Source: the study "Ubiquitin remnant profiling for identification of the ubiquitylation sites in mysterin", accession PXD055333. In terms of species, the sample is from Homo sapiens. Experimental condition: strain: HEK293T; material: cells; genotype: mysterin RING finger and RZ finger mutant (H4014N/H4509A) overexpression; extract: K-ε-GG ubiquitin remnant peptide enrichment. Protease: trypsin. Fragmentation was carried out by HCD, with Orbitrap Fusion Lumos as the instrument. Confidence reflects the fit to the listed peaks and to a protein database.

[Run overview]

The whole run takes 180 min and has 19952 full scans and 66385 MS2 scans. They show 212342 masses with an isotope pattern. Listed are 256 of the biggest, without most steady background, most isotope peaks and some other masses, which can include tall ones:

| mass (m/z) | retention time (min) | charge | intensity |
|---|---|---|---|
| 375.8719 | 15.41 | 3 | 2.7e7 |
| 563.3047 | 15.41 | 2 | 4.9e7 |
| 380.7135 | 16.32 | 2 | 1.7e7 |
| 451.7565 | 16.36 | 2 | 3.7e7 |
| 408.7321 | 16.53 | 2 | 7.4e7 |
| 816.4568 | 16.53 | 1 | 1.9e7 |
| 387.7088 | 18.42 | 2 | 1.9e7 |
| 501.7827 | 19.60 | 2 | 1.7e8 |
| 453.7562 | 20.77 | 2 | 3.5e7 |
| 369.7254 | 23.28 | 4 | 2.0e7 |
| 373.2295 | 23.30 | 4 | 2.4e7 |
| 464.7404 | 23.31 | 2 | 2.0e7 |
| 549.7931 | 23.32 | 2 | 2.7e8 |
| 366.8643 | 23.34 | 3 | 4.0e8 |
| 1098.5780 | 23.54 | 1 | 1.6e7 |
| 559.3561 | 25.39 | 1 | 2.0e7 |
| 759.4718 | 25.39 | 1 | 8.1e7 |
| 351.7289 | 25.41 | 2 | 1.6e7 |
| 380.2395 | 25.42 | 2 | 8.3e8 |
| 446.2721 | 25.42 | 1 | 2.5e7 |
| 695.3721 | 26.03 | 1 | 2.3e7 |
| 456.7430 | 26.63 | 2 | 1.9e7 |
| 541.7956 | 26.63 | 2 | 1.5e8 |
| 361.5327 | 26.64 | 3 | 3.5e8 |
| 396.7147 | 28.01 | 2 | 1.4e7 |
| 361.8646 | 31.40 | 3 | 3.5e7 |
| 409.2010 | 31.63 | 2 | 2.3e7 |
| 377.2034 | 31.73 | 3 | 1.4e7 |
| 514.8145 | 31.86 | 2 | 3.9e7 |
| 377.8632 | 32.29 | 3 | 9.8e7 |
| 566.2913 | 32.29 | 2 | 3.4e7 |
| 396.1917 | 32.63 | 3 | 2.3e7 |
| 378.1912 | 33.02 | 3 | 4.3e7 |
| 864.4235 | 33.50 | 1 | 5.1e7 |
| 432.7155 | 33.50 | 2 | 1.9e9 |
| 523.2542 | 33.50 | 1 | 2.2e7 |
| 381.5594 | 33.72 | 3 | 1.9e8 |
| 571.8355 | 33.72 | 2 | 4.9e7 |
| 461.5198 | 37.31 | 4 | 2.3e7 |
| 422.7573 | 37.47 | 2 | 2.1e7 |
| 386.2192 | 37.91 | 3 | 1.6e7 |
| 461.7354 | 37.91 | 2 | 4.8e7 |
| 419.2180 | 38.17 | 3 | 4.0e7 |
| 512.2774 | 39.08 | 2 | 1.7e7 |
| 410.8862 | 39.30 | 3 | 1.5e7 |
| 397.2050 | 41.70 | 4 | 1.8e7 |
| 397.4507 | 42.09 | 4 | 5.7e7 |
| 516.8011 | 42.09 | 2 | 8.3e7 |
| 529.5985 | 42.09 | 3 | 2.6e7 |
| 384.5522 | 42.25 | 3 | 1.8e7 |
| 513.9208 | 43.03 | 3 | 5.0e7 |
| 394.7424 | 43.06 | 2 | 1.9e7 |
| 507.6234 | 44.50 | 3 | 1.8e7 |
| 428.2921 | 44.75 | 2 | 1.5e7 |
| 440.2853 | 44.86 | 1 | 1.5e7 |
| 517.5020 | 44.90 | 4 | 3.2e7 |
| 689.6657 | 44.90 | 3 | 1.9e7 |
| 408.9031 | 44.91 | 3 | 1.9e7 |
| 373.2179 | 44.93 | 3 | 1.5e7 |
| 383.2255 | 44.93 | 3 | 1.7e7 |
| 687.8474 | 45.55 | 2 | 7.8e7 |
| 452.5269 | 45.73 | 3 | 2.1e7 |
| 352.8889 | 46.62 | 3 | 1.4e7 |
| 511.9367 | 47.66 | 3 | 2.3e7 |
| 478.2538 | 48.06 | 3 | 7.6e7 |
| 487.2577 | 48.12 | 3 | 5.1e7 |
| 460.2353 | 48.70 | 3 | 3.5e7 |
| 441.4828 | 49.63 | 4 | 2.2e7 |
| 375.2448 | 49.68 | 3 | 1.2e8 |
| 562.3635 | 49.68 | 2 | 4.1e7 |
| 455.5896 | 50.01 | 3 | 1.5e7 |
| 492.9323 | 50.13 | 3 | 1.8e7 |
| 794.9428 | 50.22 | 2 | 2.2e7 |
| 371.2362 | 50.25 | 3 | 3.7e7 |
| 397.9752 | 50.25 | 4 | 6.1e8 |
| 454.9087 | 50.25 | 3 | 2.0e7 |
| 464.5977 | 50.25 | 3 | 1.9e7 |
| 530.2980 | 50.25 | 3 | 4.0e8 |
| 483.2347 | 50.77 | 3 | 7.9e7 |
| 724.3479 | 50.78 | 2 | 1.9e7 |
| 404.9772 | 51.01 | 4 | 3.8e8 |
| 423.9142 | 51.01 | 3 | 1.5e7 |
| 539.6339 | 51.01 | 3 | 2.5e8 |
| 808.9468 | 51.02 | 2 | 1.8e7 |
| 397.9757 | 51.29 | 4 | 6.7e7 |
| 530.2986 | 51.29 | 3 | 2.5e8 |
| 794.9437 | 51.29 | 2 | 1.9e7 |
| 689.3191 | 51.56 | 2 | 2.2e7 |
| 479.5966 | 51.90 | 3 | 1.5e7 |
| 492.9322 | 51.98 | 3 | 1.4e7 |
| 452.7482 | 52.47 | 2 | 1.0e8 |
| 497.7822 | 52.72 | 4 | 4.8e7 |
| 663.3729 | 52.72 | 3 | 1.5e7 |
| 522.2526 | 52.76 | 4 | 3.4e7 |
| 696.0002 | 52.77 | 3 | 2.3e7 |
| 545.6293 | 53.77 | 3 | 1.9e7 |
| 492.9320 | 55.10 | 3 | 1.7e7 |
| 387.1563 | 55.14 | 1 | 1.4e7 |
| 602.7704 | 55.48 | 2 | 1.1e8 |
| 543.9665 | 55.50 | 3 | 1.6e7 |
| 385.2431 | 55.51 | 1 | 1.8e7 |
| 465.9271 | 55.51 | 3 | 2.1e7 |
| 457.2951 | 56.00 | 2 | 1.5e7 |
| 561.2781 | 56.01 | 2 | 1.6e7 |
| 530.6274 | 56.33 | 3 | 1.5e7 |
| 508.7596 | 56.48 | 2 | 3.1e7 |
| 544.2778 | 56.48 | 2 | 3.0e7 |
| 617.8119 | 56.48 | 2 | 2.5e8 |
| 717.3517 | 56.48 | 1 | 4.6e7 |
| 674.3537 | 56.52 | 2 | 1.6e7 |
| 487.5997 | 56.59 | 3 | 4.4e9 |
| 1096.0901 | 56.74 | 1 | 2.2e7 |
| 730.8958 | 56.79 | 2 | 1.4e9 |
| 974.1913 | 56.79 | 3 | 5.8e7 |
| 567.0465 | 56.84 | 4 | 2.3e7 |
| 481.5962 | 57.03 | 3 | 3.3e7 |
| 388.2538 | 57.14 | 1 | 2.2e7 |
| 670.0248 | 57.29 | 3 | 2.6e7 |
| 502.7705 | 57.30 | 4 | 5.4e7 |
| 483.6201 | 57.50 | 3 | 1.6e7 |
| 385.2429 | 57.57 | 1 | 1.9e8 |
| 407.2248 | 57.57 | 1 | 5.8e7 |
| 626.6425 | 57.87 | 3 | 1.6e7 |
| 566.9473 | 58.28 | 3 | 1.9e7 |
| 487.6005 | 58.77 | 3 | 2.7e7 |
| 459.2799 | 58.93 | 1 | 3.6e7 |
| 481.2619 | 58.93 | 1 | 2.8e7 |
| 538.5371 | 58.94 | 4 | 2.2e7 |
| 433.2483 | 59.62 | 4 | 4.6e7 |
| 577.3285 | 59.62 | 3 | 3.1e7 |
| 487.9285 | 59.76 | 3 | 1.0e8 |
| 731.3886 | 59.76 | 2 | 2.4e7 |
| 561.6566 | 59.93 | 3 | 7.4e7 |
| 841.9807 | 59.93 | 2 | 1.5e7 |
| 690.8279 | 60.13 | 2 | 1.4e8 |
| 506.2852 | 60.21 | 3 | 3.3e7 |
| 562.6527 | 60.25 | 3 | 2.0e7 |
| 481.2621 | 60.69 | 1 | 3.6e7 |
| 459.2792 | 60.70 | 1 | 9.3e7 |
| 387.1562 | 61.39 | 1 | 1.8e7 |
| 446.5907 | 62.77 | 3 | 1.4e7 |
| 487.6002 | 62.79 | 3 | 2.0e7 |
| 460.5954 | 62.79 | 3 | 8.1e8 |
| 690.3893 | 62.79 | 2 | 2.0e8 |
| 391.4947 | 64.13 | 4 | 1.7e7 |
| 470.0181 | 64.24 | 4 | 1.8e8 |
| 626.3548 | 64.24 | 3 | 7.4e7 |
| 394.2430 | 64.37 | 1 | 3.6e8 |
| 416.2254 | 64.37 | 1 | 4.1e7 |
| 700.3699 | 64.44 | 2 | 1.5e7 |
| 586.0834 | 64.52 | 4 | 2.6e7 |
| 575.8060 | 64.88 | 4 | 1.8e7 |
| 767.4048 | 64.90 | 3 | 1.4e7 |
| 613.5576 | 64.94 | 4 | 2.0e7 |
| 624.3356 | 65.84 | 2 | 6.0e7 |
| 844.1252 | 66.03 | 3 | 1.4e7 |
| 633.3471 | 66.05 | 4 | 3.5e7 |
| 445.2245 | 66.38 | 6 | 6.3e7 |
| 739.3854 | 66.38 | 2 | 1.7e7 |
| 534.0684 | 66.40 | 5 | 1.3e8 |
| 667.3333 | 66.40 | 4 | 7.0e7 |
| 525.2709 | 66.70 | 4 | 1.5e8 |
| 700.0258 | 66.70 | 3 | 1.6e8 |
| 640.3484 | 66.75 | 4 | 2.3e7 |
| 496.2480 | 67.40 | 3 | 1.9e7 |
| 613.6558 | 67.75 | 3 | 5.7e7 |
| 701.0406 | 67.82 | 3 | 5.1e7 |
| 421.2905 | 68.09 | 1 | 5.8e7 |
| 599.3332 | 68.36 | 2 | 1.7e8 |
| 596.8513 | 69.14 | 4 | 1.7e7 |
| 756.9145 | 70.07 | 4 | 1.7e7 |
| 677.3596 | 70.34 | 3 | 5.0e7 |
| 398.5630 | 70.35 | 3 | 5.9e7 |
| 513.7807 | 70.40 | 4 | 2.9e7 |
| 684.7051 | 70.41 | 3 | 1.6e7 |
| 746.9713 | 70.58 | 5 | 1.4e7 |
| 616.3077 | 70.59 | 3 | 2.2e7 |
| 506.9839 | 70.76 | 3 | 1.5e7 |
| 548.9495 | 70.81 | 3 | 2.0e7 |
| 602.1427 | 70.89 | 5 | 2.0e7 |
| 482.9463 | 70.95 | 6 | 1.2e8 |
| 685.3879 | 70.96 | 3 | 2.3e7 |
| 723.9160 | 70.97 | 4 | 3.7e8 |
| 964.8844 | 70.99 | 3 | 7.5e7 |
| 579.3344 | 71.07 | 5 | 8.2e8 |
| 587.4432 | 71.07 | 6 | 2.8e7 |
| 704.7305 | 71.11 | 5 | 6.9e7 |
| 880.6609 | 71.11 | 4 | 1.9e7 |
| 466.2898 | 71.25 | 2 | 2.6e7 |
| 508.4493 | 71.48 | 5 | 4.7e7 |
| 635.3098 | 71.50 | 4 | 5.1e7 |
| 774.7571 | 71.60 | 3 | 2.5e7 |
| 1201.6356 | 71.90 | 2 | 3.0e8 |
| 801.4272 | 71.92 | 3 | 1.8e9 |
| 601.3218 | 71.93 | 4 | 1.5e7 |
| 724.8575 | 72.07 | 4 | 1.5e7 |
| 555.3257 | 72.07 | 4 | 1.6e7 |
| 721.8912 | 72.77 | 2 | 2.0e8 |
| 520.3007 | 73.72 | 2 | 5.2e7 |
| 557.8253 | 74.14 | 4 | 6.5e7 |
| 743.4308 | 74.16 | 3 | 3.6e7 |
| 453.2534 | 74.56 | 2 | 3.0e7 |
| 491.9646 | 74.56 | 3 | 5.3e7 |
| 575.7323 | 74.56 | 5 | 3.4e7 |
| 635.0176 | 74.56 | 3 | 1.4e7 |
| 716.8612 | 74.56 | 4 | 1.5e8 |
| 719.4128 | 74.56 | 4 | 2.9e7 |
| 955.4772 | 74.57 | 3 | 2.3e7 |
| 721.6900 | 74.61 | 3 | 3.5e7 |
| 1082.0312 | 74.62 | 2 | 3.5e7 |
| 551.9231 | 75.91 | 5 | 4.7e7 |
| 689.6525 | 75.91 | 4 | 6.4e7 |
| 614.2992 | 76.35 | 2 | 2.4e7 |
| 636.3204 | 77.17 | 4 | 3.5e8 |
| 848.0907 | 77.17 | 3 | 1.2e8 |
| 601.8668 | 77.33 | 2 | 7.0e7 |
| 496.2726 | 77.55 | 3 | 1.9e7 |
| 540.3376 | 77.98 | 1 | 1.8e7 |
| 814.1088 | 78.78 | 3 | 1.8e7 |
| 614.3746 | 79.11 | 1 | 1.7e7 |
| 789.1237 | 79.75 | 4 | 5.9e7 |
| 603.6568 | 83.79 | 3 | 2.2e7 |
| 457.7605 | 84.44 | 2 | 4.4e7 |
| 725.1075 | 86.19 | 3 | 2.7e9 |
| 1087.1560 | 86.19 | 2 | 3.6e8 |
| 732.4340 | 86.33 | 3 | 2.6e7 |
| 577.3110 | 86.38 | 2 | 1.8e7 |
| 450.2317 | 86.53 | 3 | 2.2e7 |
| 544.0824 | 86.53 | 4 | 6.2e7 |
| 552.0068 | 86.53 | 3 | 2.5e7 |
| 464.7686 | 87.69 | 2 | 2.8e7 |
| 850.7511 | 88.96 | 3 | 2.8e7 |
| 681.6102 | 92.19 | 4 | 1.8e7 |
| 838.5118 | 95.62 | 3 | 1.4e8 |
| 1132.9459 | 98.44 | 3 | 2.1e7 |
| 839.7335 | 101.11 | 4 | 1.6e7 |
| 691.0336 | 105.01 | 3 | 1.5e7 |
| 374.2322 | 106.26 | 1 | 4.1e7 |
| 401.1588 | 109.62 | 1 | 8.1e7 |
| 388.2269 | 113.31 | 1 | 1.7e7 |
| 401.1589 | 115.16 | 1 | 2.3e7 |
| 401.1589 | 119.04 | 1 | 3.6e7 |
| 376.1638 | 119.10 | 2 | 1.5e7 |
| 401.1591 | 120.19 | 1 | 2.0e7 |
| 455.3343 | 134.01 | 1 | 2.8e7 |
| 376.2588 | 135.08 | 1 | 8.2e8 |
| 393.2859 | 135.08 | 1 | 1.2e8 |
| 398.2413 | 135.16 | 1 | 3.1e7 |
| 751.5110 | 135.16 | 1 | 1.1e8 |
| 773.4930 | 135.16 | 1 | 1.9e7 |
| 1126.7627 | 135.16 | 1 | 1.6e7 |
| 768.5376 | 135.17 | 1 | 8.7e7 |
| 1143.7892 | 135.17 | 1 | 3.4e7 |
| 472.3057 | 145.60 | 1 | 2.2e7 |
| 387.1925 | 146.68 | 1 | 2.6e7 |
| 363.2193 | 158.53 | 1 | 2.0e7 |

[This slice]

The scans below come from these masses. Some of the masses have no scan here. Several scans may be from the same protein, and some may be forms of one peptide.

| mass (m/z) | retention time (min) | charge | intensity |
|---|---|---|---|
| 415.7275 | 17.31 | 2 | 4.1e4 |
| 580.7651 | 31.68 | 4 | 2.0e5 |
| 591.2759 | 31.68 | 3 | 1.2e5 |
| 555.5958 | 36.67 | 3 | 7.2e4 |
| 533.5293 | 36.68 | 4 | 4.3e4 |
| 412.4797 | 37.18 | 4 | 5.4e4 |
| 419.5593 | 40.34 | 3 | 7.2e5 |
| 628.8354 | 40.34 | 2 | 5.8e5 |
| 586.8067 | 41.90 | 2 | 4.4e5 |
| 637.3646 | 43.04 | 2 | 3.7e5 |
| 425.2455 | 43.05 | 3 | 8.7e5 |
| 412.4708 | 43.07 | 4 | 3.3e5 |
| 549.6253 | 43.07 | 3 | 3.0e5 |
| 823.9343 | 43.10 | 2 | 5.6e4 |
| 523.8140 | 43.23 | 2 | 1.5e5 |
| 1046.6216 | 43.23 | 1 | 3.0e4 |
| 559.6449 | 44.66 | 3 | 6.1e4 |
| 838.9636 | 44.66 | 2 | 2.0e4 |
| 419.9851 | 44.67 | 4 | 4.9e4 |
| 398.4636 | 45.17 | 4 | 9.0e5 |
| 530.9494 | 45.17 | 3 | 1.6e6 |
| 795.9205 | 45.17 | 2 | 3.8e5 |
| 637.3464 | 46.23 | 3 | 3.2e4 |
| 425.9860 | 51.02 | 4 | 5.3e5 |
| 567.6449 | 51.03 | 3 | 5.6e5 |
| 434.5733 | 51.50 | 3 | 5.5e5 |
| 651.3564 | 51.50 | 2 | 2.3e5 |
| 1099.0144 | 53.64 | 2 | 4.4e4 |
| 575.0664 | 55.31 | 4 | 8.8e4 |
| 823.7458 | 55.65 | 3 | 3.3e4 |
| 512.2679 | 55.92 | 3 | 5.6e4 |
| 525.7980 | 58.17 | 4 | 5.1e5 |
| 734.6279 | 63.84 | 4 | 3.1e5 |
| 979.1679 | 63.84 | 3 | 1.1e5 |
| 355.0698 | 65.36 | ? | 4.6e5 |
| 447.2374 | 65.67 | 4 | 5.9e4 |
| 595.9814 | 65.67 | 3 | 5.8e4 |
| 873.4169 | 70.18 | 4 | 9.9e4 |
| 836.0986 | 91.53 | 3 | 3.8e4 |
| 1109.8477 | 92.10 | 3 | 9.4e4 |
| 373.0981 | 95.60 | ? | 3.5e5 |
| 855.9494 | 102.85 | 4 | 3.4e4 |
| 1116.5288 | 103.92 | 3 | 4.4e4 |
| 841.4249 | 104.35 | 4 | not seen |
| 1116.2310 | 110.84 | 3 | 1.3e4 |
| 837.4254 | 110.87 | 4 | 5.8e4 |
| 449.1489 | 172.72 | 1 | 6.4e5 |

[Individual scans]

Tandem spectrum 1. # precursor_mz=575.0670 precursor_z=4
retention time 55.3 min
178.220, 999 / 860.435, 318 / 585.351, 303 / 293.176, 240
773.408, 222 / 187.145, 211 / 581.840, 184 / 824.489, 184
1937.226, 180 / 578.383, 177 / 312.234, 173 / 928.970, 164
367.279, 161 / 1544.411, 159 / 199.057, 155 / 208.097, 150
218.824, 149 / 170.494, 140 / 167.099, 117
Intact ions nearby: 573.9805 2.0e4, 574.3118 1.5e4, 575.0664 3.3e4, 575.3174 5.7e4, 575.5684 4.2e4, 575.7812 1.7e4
Peaks accounted for:
585.35: y4
293.18: y4++
773.41: y6
860.44: y7
Call: KVKPQPPLSDAYLSGMPAK(+114.04)R
Assignment confidence: 0.60
Other contenders: another sequence or form (confidence 0.40)
From: Large proline-rich protein BAG6 (BAG6, P46379), if the peptide is right

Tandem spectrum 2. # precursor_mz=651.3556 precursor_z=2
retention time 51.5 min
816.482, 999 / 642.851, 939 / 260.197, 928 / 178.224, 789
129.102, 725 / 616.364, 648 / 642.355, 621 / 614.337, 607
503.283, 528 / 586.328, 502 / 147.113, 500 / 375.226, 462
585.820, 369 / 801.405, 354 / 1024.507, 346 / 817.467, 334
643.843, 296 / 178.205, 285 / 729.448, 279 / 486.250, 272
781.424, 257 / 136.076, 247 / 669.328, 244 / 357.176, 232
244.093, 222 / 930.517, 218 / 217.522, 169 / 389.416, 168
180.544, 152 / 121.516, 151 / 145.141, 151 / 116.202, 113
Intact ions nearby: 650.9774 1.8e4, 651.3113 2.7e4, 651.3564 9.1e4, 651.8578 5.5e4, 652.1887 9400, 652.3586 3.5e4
Peaks accounted for:
147.11: y1
260.20: y2
375.23: y3
503.28: y4
616.36: y5
729.45: y6
816.48: y7
244.09: b2
129.10: y1-H2O
669.33: b5-NH3
781.42: b6-H2O
1024.51: b8-H2O
642.36: precursor-H2O++
642.85: precursor-NH3++
357.18: internal-IQD
Call: QDK(+114.04)SIIQDLK
Assignment confidence: 0.99
Other contenders: -
From: Ubiquitin carboxyl-terminal hydrolase 24 (USP24, Q9UPU5)

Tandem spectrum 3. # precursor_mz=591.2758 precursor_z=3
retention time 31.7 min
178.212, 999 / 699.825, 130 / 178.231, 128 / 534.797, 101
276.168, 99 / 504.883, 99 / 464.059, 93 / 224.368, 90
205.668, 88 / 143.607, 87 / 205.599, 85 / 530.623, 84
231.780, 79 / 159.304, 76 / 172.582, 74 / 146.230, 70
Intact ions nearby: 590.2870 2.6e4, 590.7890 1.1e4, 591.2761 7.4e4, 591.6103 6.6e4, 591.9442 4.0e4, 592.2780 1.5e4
Peaks accounted for:
276.17: y2
699.83: y13++
Call: MK(+114.04)AENSHNAGQVDTR
Assignment confidence: 0.60
Other contenders: another sequence or form (confidence 0.40)
From: Ankyrin repeat and KH domain-containing protein 1 (ANKHD1, Q8IWZ3), if the peptide is right

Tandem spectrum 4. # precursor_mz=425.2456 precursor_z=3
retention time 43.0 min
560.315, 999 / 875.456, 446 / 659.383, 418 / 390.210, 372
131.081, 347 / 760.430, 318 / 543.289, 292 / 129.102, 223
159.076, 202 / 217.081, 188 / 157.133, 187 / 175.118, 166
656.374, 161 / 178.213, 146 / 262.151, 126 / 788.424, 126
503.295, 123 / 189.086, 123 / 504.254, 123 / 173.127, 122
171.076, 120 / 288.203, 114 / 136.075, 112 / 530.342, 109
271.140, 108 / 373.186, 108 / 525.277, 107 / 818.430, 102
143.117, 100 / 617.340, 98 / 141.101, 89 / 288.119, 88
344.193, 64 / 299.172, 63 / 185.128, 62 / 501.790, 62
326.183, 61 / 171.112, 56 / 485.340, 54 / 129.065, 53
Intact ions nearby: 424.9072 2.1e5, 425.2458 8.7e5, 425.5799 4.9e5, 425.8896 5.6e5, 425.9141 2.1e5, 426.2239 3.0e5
Peaks accounted for:
175.12: y1
262.15: y2
390.21: y3
503.30: y4
560.32: y5
659.38: y6
760.43: y7
501.79: y8++
159.08: b2
373.19: y3-NH3
543.29: y5-NH3
299.17: b5-H2O++
131.08: a2
143.12: internal-GL-CO
157.13: internal-AI-CO
171.11: internal-GL
185.13: internal-AI
326.18: internal-K(+114.04)T-H2O
344.19: internal-K(+114.04)T
Call: SAIK(+114.04)TVGLQSR
Assignment confidence: 0.99
Other contenders: -
From: Very-long-chain 3-oxoacyl-CoA reductase (HSD17B12, Q53GQ0)

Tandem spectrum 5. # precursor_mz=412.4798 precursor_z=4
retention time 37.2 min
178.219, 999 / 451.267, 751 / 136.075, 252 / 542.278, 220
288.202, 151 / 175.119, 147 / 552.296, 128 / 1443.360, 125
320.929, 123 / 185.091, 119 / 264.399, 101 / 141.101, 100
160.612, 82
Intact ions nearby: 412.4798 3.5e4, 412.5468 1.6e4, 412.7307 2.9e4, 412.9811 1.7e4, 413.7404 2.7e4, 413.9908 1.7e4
Peaks accounted for:
175.12: y1
288.20: y2
451.27: y3
542.28: b8++
136.08: immonium Y
Call: RKEPK(+114.04)SQDIYLR
Assignment confidence: 0.50
Other contenders: RK(+114.04)EPKSQDIYLR (confidence 0.40)
Positional isomers that this scan does not fully resolve.
From: Large ribosomal subunit protein eL18 (RPL18, Q07020)

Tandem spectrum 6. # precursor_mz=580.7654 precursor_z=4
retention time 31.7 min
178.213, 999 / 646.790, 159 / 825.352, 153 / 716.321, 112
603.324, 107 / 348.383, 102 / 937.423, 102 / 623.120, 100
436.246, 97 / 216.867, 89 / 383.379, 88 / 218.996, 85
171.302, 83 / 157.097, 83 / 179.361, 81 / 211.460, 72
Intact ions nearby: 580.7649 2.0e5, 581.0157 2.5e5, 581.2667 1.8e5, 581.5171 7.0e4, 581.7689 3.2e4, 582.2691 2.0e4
Peaks accounted for:
603.32: y5
646.79: y11++
825.35: y15++
157.10: b2
937.42: y16-H2O++
Call: GVSGQK(+114.04)DGGQTESNEEGKENR
Assignment confidence: 0.60
Other contenders: another sequence or form (confidence 0.40)
From: Ubiquitin-associated protein 2-like (UBAP2L, Q14157), if the peptide is right

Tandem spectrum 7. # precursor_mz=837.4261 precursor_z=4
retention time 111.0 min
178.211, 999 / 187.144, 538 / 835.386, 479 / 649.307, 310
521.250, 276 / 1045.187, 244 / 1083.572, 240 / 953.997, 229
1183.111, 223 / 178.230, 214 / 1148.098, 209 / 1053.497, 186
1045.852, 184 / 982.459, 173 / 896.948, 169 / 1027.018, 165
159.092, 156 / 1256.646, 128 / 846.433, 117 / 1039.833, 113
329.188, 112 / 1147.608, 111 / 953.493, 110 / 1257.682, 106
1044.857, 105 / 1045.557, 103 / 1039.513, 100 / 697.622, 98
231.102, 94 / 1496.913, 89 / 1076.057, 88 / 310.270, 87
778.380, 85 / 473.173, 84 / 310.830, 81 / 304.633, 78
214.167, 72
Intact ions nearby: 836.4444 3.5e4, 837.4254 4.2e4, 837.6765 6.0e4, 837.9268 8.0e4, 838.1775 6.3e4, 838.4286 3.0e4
Peaks accounted for:
521.25: y4
649.31: y5
835.39: y6
982.46: y7
1053.50: y8
846.43: y13++
1044.86: y26+++
896.95: b16++
953.49: b17++
1027.02: b18++
1083.57: b19++
1147.61: b20++
1183.11: b21++
1256.65: b22++
187.14: a2
159.09: immonium W
954.00: b17++ iso1
1045.19: y26+++ iso1
Call: TISQLVHAFQTTEAQHLFLQAFWQTMNR
Assignment confidence: 0.90
Other contenders: -
From: Ribosomal RNA processing protein 1 homolog A (RRP1, P56182)

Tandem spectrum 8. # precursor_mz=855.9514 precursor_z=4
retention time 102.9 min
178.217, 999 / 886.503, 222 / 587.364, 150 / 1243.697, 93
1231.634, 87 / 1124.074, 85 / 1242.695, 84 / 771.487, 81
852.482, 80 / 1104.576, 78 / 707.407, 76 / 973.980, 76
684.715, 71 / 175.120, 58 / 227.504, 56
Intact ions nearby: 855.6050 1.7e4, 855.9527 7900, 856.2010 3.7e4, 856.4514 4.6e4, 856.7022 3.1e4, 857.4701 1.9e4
Peaks accounted for:
175.12: y1
587.36: y4
771.49: y6
886.50: y7
1242.70: y11
1124.07: y20++
1231.63: b11
973.98: y17-NH3++
1243.70: y11 iso1
Call: IVGNKWEAYLGLLQAEYTEGDALDALGLK(+114.04)R
Assignment confidence: 0.60
Other contenders: another sequence or form (confidence 0.40)
From: DNA-directed RNA polymerases I, II, and III subunit RPABC5 (POLR2L, P62875), if the peptide is right

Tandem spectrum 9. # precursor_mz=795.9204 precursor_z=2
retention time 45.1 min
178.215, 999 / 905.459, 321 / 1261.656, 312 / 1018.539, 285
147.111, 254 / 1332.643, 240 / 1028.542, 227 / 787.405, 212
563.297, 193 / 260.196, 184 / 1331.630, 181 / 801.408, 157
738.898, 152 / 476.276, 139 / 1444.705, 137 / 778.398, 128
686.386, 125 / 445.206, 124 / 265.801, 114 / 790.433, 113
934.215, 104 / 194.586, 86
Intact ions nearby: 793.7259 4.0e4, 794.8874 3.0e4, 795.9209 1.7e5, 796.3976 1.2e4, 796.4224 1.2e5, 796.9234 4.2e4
Peaks accounted for:
147.11: y1
260.20: y2
476.28: y4
563.30: y5
790.43: y7
905.46: y8
1018.54: y9
1261.66: y11
445.21: b3
686.39: b5
801.41: b6
1028.54: b8
1331.63: b11
1444.71: b12
787.41: precursor-NH3++
1332.64: b11 iso1
Call: SK(+114.04)DKLDQVSSEIK
Assignment confidence: 0.98
Other contenders: -
From: Very-long-chain 3-oxoacyl-CoA reductase (HSD17B12, Q53GQ0)

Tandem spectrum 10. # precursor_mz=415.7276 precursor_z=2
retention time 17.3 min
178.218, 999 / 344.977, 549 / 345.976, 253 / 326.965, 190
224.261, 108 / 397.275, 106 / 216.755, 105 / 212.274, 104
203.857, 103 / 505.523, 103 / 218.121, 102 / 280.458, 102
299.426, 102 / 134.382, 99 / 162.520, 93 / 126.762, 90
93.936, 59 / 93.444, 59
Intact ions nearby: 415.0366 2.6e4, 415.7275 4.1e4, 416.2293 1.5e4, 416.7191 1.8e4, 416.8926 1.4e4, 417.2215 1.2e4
Peaks accounted for: no assignments
Call: unidentified

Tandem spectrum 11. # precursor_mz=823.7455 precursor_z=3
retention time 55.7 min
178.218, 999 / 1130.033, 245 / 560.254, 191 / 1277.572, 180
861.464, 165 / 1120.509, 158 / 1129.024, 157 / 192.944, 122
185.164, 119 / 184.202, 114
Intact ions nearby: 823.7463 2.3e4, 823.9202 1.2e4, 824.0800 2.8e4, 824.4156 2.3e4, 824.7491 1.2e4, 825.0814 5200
Peaks accounted for:
560.25: y10++
1277.57: y12
1129.02: y20++
1120.51: y20-NH3++
185.16: a2
Call: IVPGNEK(+114.04)QIVGTPVNSEDSDTR
Assignment confidence: 0.60
Other contenders: another sequence or form (confidence 0.40)
From: Deoxynucleotidyltransferase terminal-interacting protein 2 (DNTTIP2, Q5QJE6), if the peptide is right

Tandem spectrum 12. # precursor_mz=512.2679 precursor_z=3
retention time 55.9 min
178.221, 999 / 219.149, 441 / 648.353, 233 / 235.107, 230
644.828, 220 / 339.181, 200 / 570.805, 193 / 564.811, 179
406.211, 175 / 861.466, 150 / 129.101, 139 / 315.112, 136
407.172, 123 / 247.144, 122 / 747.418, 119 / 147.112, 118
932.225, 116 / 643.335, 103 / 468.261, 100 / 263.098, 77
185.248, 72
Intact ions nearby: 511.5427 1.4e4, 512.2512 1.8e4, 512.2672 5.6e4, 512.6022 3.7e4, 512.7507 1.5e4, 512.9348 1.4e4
Peaks accounted for:
147.11: y1
406.21: y3
648.35: y4
747.42: y5
861.47: y6
564.81: y9++
644.83: y10++
247.14: b2
407.17: b3
129.10: y1-H2O
219.15: a2
315.11: internal-C(+57.02)PG
Call: FVC(+57.02)PGINVK(+114.04)C(+57.02)VK
Assignment confidence: 0.99
Other contenders: -
From: Glucocorticoid modulatory element-binding protein 1 (GMEB1, Q9Y692)

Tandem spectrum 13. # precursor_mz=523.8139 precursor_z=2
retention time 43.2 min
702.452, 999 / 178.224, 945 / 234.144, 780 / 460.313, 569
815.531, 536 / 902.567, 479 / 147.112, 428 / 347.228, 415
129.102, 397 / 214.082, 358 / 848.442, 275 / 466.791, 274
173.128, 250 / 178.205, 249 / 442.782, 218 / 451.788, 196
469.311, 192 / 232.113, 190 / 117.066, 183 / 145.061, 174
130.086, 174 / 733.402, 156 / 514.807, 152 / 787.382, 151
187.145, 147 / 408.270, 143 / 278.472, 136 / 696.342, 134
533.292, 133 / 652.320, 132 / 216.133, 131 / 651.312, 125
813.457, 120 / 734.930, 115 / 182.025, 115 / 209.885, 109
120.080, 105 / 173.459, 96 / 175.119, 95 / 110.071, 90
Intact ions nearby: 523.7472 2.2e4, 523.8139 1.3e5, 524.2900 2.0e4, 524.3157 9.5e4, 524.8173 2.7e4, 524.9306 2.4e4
Peaks accounted for:
147.11: y1
234.14: y2
347.23: y3
460.31: y4
702.45: y5
815.53: y6
408.27: y6++
902.57: y7
451.79: y7++
145.06: b2
129.10: y1-H2O
130.09: y1-NH3
216.13: y2-H2O
442.78: y7-H2O++
214.08: b3-H2O
117.07: a2
514.81: precursor-H2O++
469.31: internal-LK(+114.04)I
Call: GSSLK(+114.04)ILSK
Assignment confidence: 0.99
Other contenders: -
From: C-X-C chemokine receptor type 4 (CXCR4, P61073)

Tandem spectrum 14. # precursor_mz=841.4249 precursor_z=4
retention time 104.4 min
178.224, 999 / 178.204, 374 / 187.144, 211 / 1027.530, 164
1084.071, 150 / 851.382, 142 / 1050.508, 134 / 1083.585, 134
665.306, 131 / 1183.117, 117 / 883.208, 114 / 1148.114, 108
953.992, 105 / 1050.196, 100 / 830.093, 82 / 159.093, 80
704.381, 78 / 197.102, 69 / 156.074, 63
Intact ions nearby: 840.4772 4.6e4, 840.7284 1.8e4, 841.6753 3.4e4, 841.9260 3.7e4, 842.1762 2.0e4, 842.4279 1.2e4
Relative to scan 7, this peptide measures about 16.00 Da heavier. Recurring here: that scan's b19++ and b21++. Moved by the same mass, divided by the ion's charge: scan 7's y5 to 665.31, y6 to 851.38, y26+++ to 1050.20.
Peaks accounted for:
665.31: y5
851.38: y6
953.99: y15++
1050.20: y26+++
1083.59: b19++
1183.12: b21++
187.14: a2
159.09: immonium W
Call: TISQLVHAFQTTEAQHLFLQAFWQTM(+15.99)NR
Assignment confidence: 0.60
Other contenders: another sequence or form (confidence 0.40)
From: Ribosomal RNA processing protein 1 homolog A (RRP1, P56182), if the peptide is right

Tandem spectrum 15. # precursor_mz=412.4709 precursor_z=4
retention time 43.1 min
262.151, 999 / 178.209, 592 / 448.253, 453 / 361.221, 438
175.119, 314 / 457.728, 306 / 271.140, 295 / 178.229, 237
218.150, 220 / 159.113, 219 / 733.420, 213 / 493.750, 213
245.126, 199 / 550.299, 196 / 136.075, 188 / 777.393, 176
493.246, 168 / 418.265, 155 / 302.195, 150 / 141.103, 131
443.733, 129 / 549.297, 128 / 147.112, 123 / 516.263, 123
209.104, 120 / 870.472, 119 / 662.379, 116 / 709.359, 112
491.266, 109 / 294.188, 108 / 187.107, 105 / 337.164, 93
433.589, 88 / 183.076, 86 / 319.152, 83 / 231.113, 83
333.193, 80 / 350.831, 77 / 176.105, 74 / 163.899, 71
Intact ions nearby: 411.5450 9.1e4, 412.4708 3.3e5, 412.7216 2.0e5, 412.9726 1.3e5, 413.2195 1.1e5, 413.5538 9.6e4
Peaks accounted for:
175.12: y1
262.15: y2
361.22: y3
448.25: y4
549.30: y5
662.38: y6
733.42: y7
870.47: y8
491.27: b3
777.39: b6
457.73: b7++
493.25: b8++
245.13: y2-NH3
159.11: internal-SV-CO
187.11: internal-SV
209.10: internal-HA
337.16: internal-AQH
Call: FK(+114.04)TSAQHALTSVSR
Assignment confidence: 0.99
Other contenders: -
From: C-X-C chemokine receptor type 4 (CXCR4, P61073)

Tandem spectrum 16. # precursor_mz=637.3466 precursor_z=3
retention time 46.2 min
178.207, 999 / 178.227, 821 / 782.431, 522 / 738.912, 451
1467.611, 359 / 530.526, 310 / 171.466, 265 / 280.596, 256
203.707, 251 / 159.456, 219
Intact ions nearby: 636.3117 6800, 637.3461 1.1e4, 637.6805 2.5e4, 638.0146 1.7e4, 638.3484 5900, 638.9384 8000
Peaks accounted for:
738.91: y12++
782.43: y13++
Call: FAQSTNLKSHILTHAK(+114.04)
Assignment confidence: 0.35
Other contenders: FAQSTNLK(+114.04)SHILTHAK (confidence 0.20); another sequence or form (confidence 0.45)
Positional isomers that this scan does not fully resolve.
From: Transcriptional repressor protein YY1 (YY1, P25490), if the peptide is right

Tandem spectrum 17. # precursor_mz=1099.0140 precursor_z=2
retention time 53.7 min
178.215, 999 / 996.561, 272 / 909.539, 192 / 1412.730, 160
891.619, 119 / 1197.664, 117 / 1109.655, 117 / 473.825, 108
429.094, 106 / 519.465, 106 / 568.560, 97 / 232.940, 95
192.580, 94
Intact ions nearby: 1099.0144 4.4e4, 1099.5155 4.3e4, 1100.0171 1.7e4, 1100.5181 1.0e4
Peaks accounted for:
909.54: y7
996.56: y8
1109.66: y9
1412.73: y12
Call: DYTGC(+57.02)STSESLSPVK(+114.04)QAPR
Assignment confidence: 0.60
Other contenders: another sequence or form (confidence 0.40)
From: Myelin protein zero-like protein 1 (MPZL1, O95297), if the peptide is right

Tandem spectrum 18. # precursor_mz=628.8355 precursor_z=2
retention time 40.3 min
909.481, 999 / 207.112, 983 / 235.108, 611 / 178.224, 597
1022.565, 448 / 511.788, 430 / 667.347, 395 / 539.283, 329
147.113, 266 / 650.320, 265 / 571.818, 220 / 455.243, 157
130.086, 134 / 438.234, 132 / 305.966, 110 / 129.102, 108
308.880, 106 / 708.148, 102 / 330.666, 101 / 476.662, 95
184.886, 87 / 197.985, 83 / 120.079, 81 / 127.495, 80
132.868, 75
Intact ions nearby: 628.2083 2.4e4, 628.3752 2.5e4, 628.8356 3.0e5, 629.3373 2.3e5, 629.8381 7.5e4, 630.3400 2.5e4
Peaks accounted for:
147.11: y1
438.23: y3
539.28: y4
667.35: y5
909.48: y6
455.24: y6++
1022.57: y7
511.79: y7++
235.11: b2
129.10: y1-H2O
130.09: y1-NH3
650.32: y5-NH3
207.11: a2
120.08: immonium F
Call: SFIK(+114.04)QTYQK
Assignment confidence: 0.99
Other contenders: -
From: Ubiquitin carboxyl-terminal hydrolase 24 (USP24, Q9UPU5)

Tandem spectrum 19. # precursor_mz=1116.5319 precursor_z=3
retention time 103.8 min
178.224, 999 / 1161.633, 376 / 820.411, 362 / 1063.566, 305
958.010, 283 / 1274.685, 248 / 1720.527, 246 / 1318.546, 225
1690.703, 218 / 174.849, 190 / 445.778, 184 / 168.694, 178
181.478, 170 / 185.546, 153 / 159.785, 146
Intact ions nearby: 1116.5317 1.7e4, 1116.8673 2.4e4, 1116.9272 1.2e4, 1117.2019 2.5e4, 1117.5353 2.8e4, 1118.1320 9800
Peaks accounted for:
820.41: y7
1161.63: y9
1274.69: y10
958.01: y16++
Call: (+42.01)-MEPNDSTSTAVEEPDSLEVLVK(+114.04)TLDSQTR
Assignment confidence: 0.60
Other contenders: another sequence or form (confidence 0.40)
From: Large proline-rich protein BAG6 (BAG6, P46379), if the peptide is right

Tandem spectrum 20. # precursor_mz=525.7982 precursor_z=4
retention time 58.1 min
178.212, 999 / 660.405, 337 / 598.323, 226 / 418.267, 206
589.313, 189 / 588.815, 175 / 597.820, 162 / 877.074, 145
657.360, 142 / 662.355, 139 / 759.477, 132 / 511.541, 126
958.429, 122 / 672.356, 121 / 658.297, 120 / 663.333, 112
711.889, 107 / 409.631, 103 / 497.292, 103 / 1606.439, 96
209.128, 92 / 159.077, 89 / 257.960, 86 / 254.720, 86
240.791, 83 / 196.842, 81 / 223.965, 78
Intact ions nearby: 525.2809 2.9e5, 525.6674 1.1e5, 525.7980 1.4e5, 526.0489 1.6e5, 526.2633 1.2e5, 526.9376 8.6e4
Peaks accounted for:
418.27: y4
660.41: y5
759.48: y6
597.82: b11++
209.13: b2-NH3
588.82: b11-H2O++
589.31: b11-NH3++
662.36: b12-H2O++
711.89: b13-H2O++
598.32: b11++ iso1
Call: KPTLDKPSPETFVK(+114.04)SAIK
Assignment confidence: 0.60
Other contenders: another sequence or form (confidence 0.40)
From: Very-long-chain 3-oxoacyl-CoA reductase (HSD17B12, Q53GQ0), if the peptide is right

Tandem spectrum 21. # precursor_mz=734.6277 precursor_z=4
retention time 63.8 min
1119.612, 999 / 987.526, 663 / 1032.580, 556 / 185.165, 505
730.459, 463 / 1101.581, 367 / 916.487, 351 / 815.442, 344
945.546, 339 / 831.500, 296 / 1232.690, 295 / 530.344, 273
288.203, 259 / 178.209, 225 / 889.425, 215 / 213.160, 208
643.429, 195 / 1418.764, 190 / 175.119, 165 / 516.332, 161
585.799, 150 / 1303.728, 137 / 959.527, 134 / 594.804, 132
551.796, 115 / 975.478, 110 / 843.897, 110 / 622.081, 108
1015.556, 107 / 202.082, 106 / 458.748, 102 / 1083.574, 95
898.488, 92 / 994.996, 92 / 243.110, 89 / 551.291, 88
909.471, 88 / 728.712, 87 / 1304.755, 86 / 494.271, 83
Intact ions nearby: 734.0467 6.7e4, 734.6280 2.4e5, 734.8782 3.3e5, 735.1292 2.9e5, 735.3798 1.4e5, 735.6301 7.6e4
Peaks accounted for:
175.12: y1
288.20: y2
530.34: y3
643.43: y4
730.46: y5
831.50: y6
945.55: y7
1032.58: y8
1119.61: y9
1232.69: y10
1303.73: y11
1418.76: y12
213.16: b2
516.33: b4
815.44: b7
916.49: b8
458.75: b8++
987.53: b9
494.27: b9++
1101.58: b10
551.29: b10++
594.80: b11++
1015.56: y8-NH3
551.80: y9-NH3++
898.49: b8-H2O
1083.57: b10-H2O
585.80: b11-H2O++
843.90: b16-NH3++
185.17: a2
959.53: a9
202.08: internal-NS
243.11: internal-NQ
Call: VLFRPSDTANSSNQDALSSNTSLK(+114.04)LR
Assignment confidence: 0.99
Other contenders: -
From: ER membrane protein complex subunit 5 (MMGT1, Q8N4V1)

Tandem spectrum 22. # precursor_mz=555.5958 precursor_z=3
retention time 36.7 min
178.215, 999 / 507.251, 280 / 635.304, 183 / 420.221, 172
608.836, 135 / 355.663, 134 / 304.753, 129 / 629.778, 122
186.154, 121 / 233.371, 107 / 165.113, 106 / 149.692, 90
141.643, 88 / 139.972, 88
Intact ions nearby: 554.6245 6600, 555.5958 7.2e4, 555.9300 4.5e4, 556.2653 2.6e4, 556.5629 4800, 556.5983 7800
Peaks accounted for:
420.22: y4
507.25: y5
635.30: y6
Call: TK(+114.04)EGLEEEQSTSGR
Assignment confidence: 0.60
Other contenders: another sequence or form (confidence 0.40)
From: ATP-binding cassette sub-family C member 10 (ABCC10, Q5T3U5), if the peptide is right

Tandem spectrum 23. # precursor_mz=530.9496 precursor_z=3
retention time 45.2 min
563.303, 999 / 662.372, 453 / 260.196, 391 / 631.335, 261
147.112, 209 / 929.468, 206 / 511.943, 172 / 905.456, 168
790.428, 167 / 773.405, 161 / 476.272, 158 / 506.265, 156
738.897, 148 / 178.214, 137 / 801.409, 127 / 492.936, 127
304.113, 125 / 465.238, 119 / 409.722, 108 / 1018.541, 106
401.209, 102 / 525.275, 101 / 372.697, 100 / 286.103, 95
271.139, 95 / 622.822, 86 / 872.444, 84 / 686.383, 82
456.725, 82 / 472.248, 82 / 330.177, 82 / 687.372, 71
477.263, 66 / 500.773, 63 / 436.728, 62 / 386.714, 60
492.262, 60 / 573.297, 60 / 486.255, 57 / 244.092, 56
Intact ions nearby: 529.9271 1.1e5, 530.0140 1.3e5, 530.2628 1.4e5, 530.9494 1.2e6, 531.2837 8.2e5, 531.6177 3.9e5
The same neutral mass as scan 9, in a different charge state and at about the same time. The peaks in common include scan 9's b6, y1, y2, y4, y5, y7, y8 and y9.
Peaks accounted for:
147.11: y1
260.20: y2
476.27: y4
563.30: y5
662.37: y6
790.43: y7
905.46: y8
1018.54: y9
631.34: y11++
330.18: b2
573.30: b4
686.38: b5
801.41: b6
401.21: b6++
929.47: b7
465.24: b7++
773.41: y7-NH3
386.71: y7-H2O++
500.77: y9-H2O++
622.82: y11-NH3++
456.73: b7-NH3++
525.28: precursor-NH3+++
244.09: internal-DQ
286.10: internal-SSE-H2O
304.11: internal-SSE
Call: SK(+114.04)DKLDQVSSEIK
Assignment confidence: 0.98
Other contenders: -
From: Very-long-chain 3-oxoacyl-CoA reductase (HSD17B12, Q53GQ0)

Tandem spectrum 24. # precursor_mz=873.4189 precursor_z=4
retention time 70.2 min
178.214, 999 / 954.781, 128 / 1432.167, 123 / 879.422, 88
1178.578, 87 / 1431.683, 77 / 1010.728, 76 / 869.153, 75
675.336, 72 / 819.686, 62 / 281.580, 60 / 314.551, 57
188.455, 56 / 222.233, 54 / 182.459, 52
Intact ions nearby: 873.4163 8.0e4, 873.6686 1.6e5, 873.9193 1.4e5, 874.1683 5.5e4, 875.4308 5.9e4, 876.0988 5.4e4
Peaks accounted for:
675.34: y7
879.42: y9
1178.58: y11
1431.68: y27++
954.78: y27+++
869.15: precursor-NH3++++
Call: QTAISQPASGNTFSHHSMVSMLGK(+114.04)GFGDVGEAK
Assignment confidence: 0.60
Other contenders: another sequence or form (confidence 0.40)
From: Ubiquitin-associated protein 2-like (UBAP2L, Q14157), if the peptide is right

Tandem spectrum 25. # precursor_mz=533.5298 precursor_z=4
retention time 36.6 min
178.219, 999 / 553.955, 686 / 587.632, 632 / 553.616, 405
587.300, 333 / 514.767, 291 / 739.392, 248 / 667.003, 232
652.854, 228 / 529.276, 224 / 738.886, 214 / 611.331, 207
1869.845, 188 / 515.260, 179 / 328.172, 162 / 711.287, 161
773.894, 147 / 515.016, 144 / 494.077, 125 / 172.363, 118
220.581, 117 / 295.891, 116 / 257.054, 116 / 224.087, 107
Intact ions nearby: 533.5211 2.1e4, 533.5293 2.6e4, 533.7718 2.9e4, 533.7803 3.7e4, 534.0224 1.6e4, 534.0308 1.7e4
Peaks accounted for:
611.33: y10++
738.89: y13++
328.17: b5++
652.85: y11-H2O++
529.28: precursor-NH3++++
739.39: y13++ iso1
Call: HFGK(+114.04)APGTPHSHTKPYVR
Assignment confidence: 0.60
Other contenders: another sequence or form (confidence 0.40)
From: Large ribosomal subunit protein eL18 (RPL18, Q07020), if the peptide is right

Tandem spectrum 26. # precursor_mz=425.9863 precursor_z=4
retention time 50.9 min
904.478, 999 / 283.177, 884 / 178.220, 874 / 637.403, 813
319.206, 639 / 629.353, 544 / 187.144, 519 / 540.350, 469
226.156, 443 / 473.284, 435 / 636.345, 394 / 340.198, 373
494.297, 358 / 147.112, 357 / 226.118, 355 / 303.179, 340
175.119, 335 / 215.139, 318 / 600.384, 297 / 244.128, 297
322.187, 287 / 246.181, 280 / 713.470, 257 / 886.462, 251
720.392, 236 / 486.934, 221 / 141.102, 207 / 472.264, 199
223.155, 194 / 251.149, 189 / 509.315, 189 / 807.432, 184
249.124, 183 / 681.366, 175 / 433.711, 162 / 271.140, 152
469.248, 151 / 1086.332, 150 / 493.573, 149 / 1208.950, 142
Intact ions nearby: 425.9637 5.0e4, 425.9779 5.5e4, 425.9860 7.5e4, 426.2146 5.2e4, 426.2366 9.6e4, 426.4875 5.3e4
Peaks accounted for:
147.11: y1
246.18: y2
494.30: y4
720.39: y6
807.43: y7
904.48: y8
681.37: y12++
486.93: y13+++
340.20: b2
886.46: y8-H2O
322.19: b2-H2O
Call: K(+114.04)PTLDKPSPETFVK
Assignment confidence: 0.95
Other contenders: -
From: Very-long-chain 3-oxoacyl-CoA reductase (HSD17B12, Q53GQ0)

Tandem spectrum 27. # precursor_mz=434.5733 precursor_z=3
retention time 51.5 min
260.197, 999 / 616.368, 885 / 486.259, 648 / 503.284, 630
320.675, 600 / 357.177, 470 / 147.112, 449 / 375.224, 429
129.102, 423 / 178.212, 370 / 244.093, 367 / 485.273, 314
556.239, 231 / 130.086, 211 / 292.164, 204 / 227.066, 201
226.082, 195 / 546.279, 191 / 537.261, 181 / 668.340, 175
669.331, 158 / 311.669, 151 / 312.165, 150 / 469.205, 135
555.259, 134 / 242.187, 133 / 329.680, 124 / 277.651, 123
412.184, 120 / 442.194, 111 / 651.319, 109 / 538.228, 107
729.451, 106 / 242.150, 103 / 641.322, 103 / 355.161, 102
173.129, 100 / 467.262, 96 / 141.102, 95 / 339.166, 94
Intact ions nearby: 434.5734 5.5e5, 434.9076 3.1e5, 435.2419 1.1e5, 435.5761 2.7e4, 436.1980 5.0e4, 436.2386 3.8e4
The same neutral mass as scan 2, in a different charge state and at about the same time. Recurring here: that scan's b2, y1, y2, y3, y4, y5 and y6.
Peaks accounted for:
147.11: y1
260.20: y2
375.22: y3
503.28: y4
616.37: y5
729.45: y6
244.09: b2
129.10: y1-H2O
130.09: y1-NH3
242.19: y2-H2O
485.27: y4-H2O
486.26: y4-NH3
226.08: b2-H2O
227.07: b2-NH3
469.21: b3-NH3
556.24: b4-NH3
668.34: b5-H2O
242.15: internal-IQ
357.18: internal-IQD
Call: QDK(+114.04)SIIQDLK
Assignment confidence: 0.99
Other contenders: -
From: Ubiquitin carboxyl-terminal hydrolase 24 (USP24, Q9UPU5)

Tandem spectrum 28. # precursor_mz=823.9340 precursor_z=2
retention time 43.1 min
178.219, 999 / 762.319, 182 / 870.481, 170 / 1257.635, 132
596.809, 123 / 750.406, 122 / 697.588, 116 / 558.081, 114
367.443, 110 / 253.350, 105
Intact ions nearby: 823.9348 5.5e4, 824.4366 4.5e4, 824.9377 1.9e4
Peaks accounted for:
870.48: y8
1257.64: y12
750.41: y13++
Call: FK(+114.04)TSAQHALTSVSR
Assignment confidence: 0.60
Other contenders: another sequence or form (confidence 0.40)
From: C-X-C chemokine receptor type 4 (CXCR4, P61073), if the peptide is right

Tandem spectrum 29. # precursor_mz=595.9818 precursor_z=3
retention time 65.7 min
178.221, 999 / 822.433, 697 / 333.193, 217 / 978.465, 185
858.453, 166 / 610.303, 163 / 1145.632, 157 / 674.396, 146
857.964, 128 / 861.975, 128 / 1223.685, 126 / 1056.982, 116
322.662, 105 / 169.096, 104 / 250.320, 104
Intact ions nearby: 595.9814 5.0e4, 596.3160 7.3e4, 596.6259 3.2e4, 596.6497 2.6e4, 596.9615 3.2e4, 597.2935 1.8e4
Peaks accounted for:
333.19: y2
674.40: y4
822.43: y13++
857.96: y14++
Call: AAGGFTHDELLK(+114.04)VWK
Assignment confidence: 0.90
Other contenders: -
From: Ribosomal RNA processing protein 1 homolog A (RRP1, P56182)

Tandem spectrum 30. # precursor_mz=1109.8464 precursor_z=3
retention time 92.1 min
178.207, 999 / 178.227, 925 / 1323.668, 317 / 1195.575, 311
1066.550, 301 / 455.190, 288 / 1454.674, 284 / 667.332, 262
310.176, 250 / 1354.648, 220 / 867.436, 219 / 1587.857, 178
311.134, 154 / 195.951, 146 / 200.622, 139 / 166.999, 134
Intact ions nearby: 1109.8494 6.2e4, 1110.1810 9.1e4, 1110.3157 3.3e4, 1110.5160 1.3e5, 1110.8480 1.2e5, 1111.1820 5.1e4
Peaks accounted for:
310.18: y2
667.33: y5
867.44: y7
1066.55: y9
1195.58: y10
1323.67: y11
1454.67: y12
311.13: b4-H2O
455.19: b6-H2O
Call: (+42.01)-AASGSGMAQK(+114.04)TWELANNMQEAQSIDEIYK
Assignment confidence: 0.90
Other contenders: -
From: COP9 signalosome complex subunit 5 (COPS5, Q92905)

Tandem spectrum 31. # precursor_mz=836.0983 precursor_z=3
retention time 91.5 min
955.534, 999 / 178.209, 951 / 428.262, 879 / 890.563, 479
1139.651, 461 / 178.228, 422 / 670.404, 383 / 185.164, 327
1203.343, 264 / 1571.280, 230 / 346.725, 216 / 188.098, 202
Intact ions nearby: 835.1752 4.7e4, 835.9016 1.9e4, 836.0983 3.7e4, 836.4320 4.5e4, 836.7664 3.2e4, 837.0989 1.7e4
Peaks accounted for:
428.26: y4
670.40: y5
955.53: y8
1139.65: y10
185.16: a2
Call: LVQTTYEC(+57.02)LMQAIDAVK(+114.04)PGVR
Assignment confidence: 0.60
Other contenders: another sequence or form (confidence 0.40)
From: Methionine aminopeptidase 1 (METAP1, P53582), if the peptide is right

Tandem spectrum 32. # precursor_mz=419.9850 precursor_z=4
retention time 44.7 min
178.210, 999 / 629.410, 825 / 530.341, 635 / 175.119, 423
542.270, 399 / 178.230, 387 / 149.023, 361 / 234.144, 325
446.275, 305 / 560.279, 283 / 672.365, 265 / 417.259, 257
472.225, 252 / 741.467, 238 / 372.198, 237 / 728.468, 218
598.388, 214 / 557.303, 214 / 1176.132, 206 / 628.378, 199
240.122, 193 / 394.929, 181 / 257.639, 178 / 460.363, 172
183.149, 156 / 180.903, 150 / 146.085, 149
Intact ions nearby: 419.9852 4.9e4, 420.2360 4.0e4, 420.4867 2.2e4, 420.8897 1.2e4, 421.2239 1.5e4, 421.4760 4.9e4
Peaks accounted for:
175.12: y1
417.26: y2
530.34: y3
629.41: y4
372.20: b3
560.28: b5
542.27: b5-H2O
Call: RTNSTFNQVVLK(+114.04)R
Assignment confidence: 0.99
Other contenders: -
From: Large ribosomal subunit protein eL18 (RPL18, Q07020)

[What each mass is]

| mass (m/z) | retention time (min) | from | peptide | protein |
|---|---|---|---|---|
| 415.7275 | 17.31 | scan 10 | unknown | - |
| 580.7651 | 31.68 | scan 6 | GVSGQK(+114.04)DGGQTESNEEGKENR (uncertain) | UBAP2L, if the peptide is right |
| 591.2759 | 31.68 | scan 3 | MK(+114.04)AENSHNAGQVDTR (uncertain) | ANKHD1, if the peptide is right |
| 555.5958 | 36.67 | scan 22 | TK(+114.04)EGLEEEQSTSGR (uncertain) | ABCC10, if the peptide is right |
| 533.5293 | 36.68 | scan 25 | HFGK(+114.04)APGTPHSHTKPYVR (uncertain) | RPL18, if the peptide is right |
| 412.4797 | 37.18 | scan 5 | RKEPK(+114.04)SQDIYLR (site uncertain) | RPL18 |
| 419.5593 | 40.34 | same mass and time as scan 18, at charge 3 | SFIK(+114.04)QTYQK | USP24 |
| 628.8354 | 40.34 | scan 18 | SFIK(+114.04)QTYQK | USP24 |
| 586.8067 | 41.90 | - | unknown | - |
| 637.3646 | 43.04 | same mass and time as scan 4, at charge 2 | SAIK(+114.04)TVGLQSR | HSD17B12 |
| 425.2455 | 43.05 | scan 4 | SAIK(+114.04)TVGLQSR | HSD17B12 |
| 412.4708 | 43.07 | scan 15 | FK(+114.04)TSAQHALTSVSR | CXCR4 |
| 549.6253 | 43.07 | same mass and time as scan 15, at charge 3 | FK(+114.04)TSAQHALTSVSR | CXCR4 |
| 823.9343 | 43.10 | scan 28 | FK(+114.04)TSAQHALTSVSR (uncertain) | CXCR4, if the peptide is right |
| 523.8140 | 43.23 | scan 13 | GSSLK(+114.04)ILSK | CXCR4 |
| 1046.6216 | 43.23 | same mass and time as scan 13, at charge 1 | GSSLK(+114.04)ILSK | CXCR4 |
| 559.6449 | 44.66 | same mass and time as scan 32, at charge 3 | RTNSTFNQVVLK(+114.04)R | RPL18 |
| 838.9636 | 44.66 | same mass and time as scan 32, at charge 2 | RTNSTFNQVVLK(+114.04)R | RPL18 |
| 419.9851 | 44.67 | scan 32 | RTNSTFNQVVLK(+114.04)R | RPL18 |
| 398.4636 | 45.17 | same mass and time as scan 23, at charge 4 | SK(+114.04)DKLDQVSSEIK | HSD17B12 |
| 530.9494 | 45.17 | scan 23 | SK(+114.04)DKLDQVSSEIK | HSD17B12 |
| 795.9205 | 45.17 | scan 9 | SK(+114.04)DKLDQVSSEIK | HSD17B12 |
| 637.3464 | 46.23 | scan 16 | FAQSTNLKSHILTHAK(+114.04) (only a guess) | YY1, if the peptide is right |
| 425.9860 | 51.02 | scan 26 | K(+114.04)PTLDKPSPETFVK | HSD17B12 |
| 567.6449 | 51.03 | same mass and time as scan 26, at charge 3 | K(+114.04)PTLDKPSPETFVK | HSD17B12 |
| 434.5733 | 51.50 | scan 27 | QDK(+114.04)SIIQDLK | USP24 |
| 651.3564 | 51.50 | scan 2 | QDK(+114.04)SIIQDLK | USP24 |
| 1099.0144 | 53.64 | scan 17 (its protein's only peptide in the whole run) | DYTGC(+57.02)STSESLSPVK(+114.04)QAPR (uncertain) | MPZL1, if the peptide is right (rests on one peptide) |
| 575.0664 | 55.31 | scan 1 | KVKPQPPLSDAYLSGMPAK(+114.04)R (uncertain) | BAG6, if the peptide is right |
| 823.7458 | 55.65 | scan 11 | IVPGNEK(+114.04)QIVGTPVNSEDSDTR (uncertain) | DNTTIP2, if the peptide is right |
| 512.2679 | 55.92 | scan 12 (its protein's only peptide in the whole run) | FVC(+57.02)PGINVK(+114.04)C(+57.02)VK | GMEB1 (rests on one peptide) |
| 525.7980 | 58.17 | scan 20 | KPTLDKPSPETFVK(+114.04)SAIK (uncertain) | HSD17B12, if the peptide is right |
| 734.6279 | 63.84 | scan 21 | VLFRPSDTANSSNQDALSSNTSLK(+114.04)LR | MMGT1 |
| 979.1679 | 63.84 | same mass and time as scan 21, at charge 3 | VLFRPSDTANSSNQDALSSNTSLK(+114.04)LR | MMGT1 |
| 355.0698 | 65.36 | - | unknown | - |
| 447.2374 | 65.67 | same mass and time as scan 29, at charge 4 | AAGGFTHDELLK(+114.04)VWK | RRP1 |
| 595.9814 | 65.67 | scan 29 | AAGGFTHDELLK(+114.04)VWK | RRP1 |
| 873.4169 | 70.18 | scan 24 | QTAISQPASGNTFSHHSMVSMLGK(+114.04)GFGDVGEAK (uncertain) | UBAP2L, if the peptide is right |
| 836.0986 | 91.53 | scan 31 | LVQTTYEC(+57.02)LMQAIDAVK(+114.04)PGVR (uncertain) | METAP1, if the peptide is right |
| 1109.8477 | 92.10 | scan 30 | (+42.01)-AASGSGMAQK(+114.04)TWELANNMQEAQSIDEIYK | COPS5 |
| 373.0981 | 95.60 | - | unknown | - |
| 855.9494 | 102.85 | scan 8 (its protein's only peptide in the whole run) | IVGNKWEAYLGLLQAEYTEGDALDALGLK(+114.04)R (uncertain) | POLR2L, if the peptide is right (rests on one peptide) |
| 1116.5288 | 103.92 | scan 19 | (+42.01)-MEPNDSTSTAVEEPDSLEVLVK(+114.04)TLDSQTR (uncertain) | BAG6, if the peptide is right |
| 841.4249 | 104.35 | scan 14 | TISQLVHAFQTTEAQHLFLQAFWQTM(+15.99)NR (uncertain) | RRP1, if the peptide is right |
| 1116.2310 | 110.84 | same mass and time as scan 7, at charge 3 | TISQLVHAFQTTEAQHLFLQAFWQTMNR | RRP1 |
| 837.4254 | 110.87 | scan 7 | TISQLVHAFQTTEAQHLFLQAFWQTMNR | RRP1 |
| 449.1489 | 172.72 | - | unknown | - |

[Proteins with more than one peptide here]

- Scans 2, 18 and 27: 2 peptides of Ubiquitin carboxyl-terminal hydrolase 24 (USP24, Q9UPU5). These scans cover residues 645-663 of its 2620 residues.
- Scans 4, 9, 23 and 26: 3 peptides of Very-long-chain 3-oxoacyl-CoA reductase (HSD17B12, Q53GQ0). These scans cover residues 83-95 and 244-268 of its 312 residues. Scan 20 may belong here too.
- Scans 5 and 32: 2 peptides of Large ribosomal subunit protein eL18 (RPL18, Q07020). These scans cover residues 15-26 and 38-50 of its 188 residues. Scan 25 may belong here too.
- Scans 7 and 29: 2 peptides of Ribosomal RNA processing protein 1 homolog A (RRP1, P56182). These scans cover residues 43-57 and 78-105 of its 461 residues. Scan 14 may belong here too.
- Scans 13 and 15: 2 peptides of C-X-C chemokine receptor type 4 (CXCR4, P61073). These scans cover residues 309-331 of its 352 residues. Scan 28 may belong here too.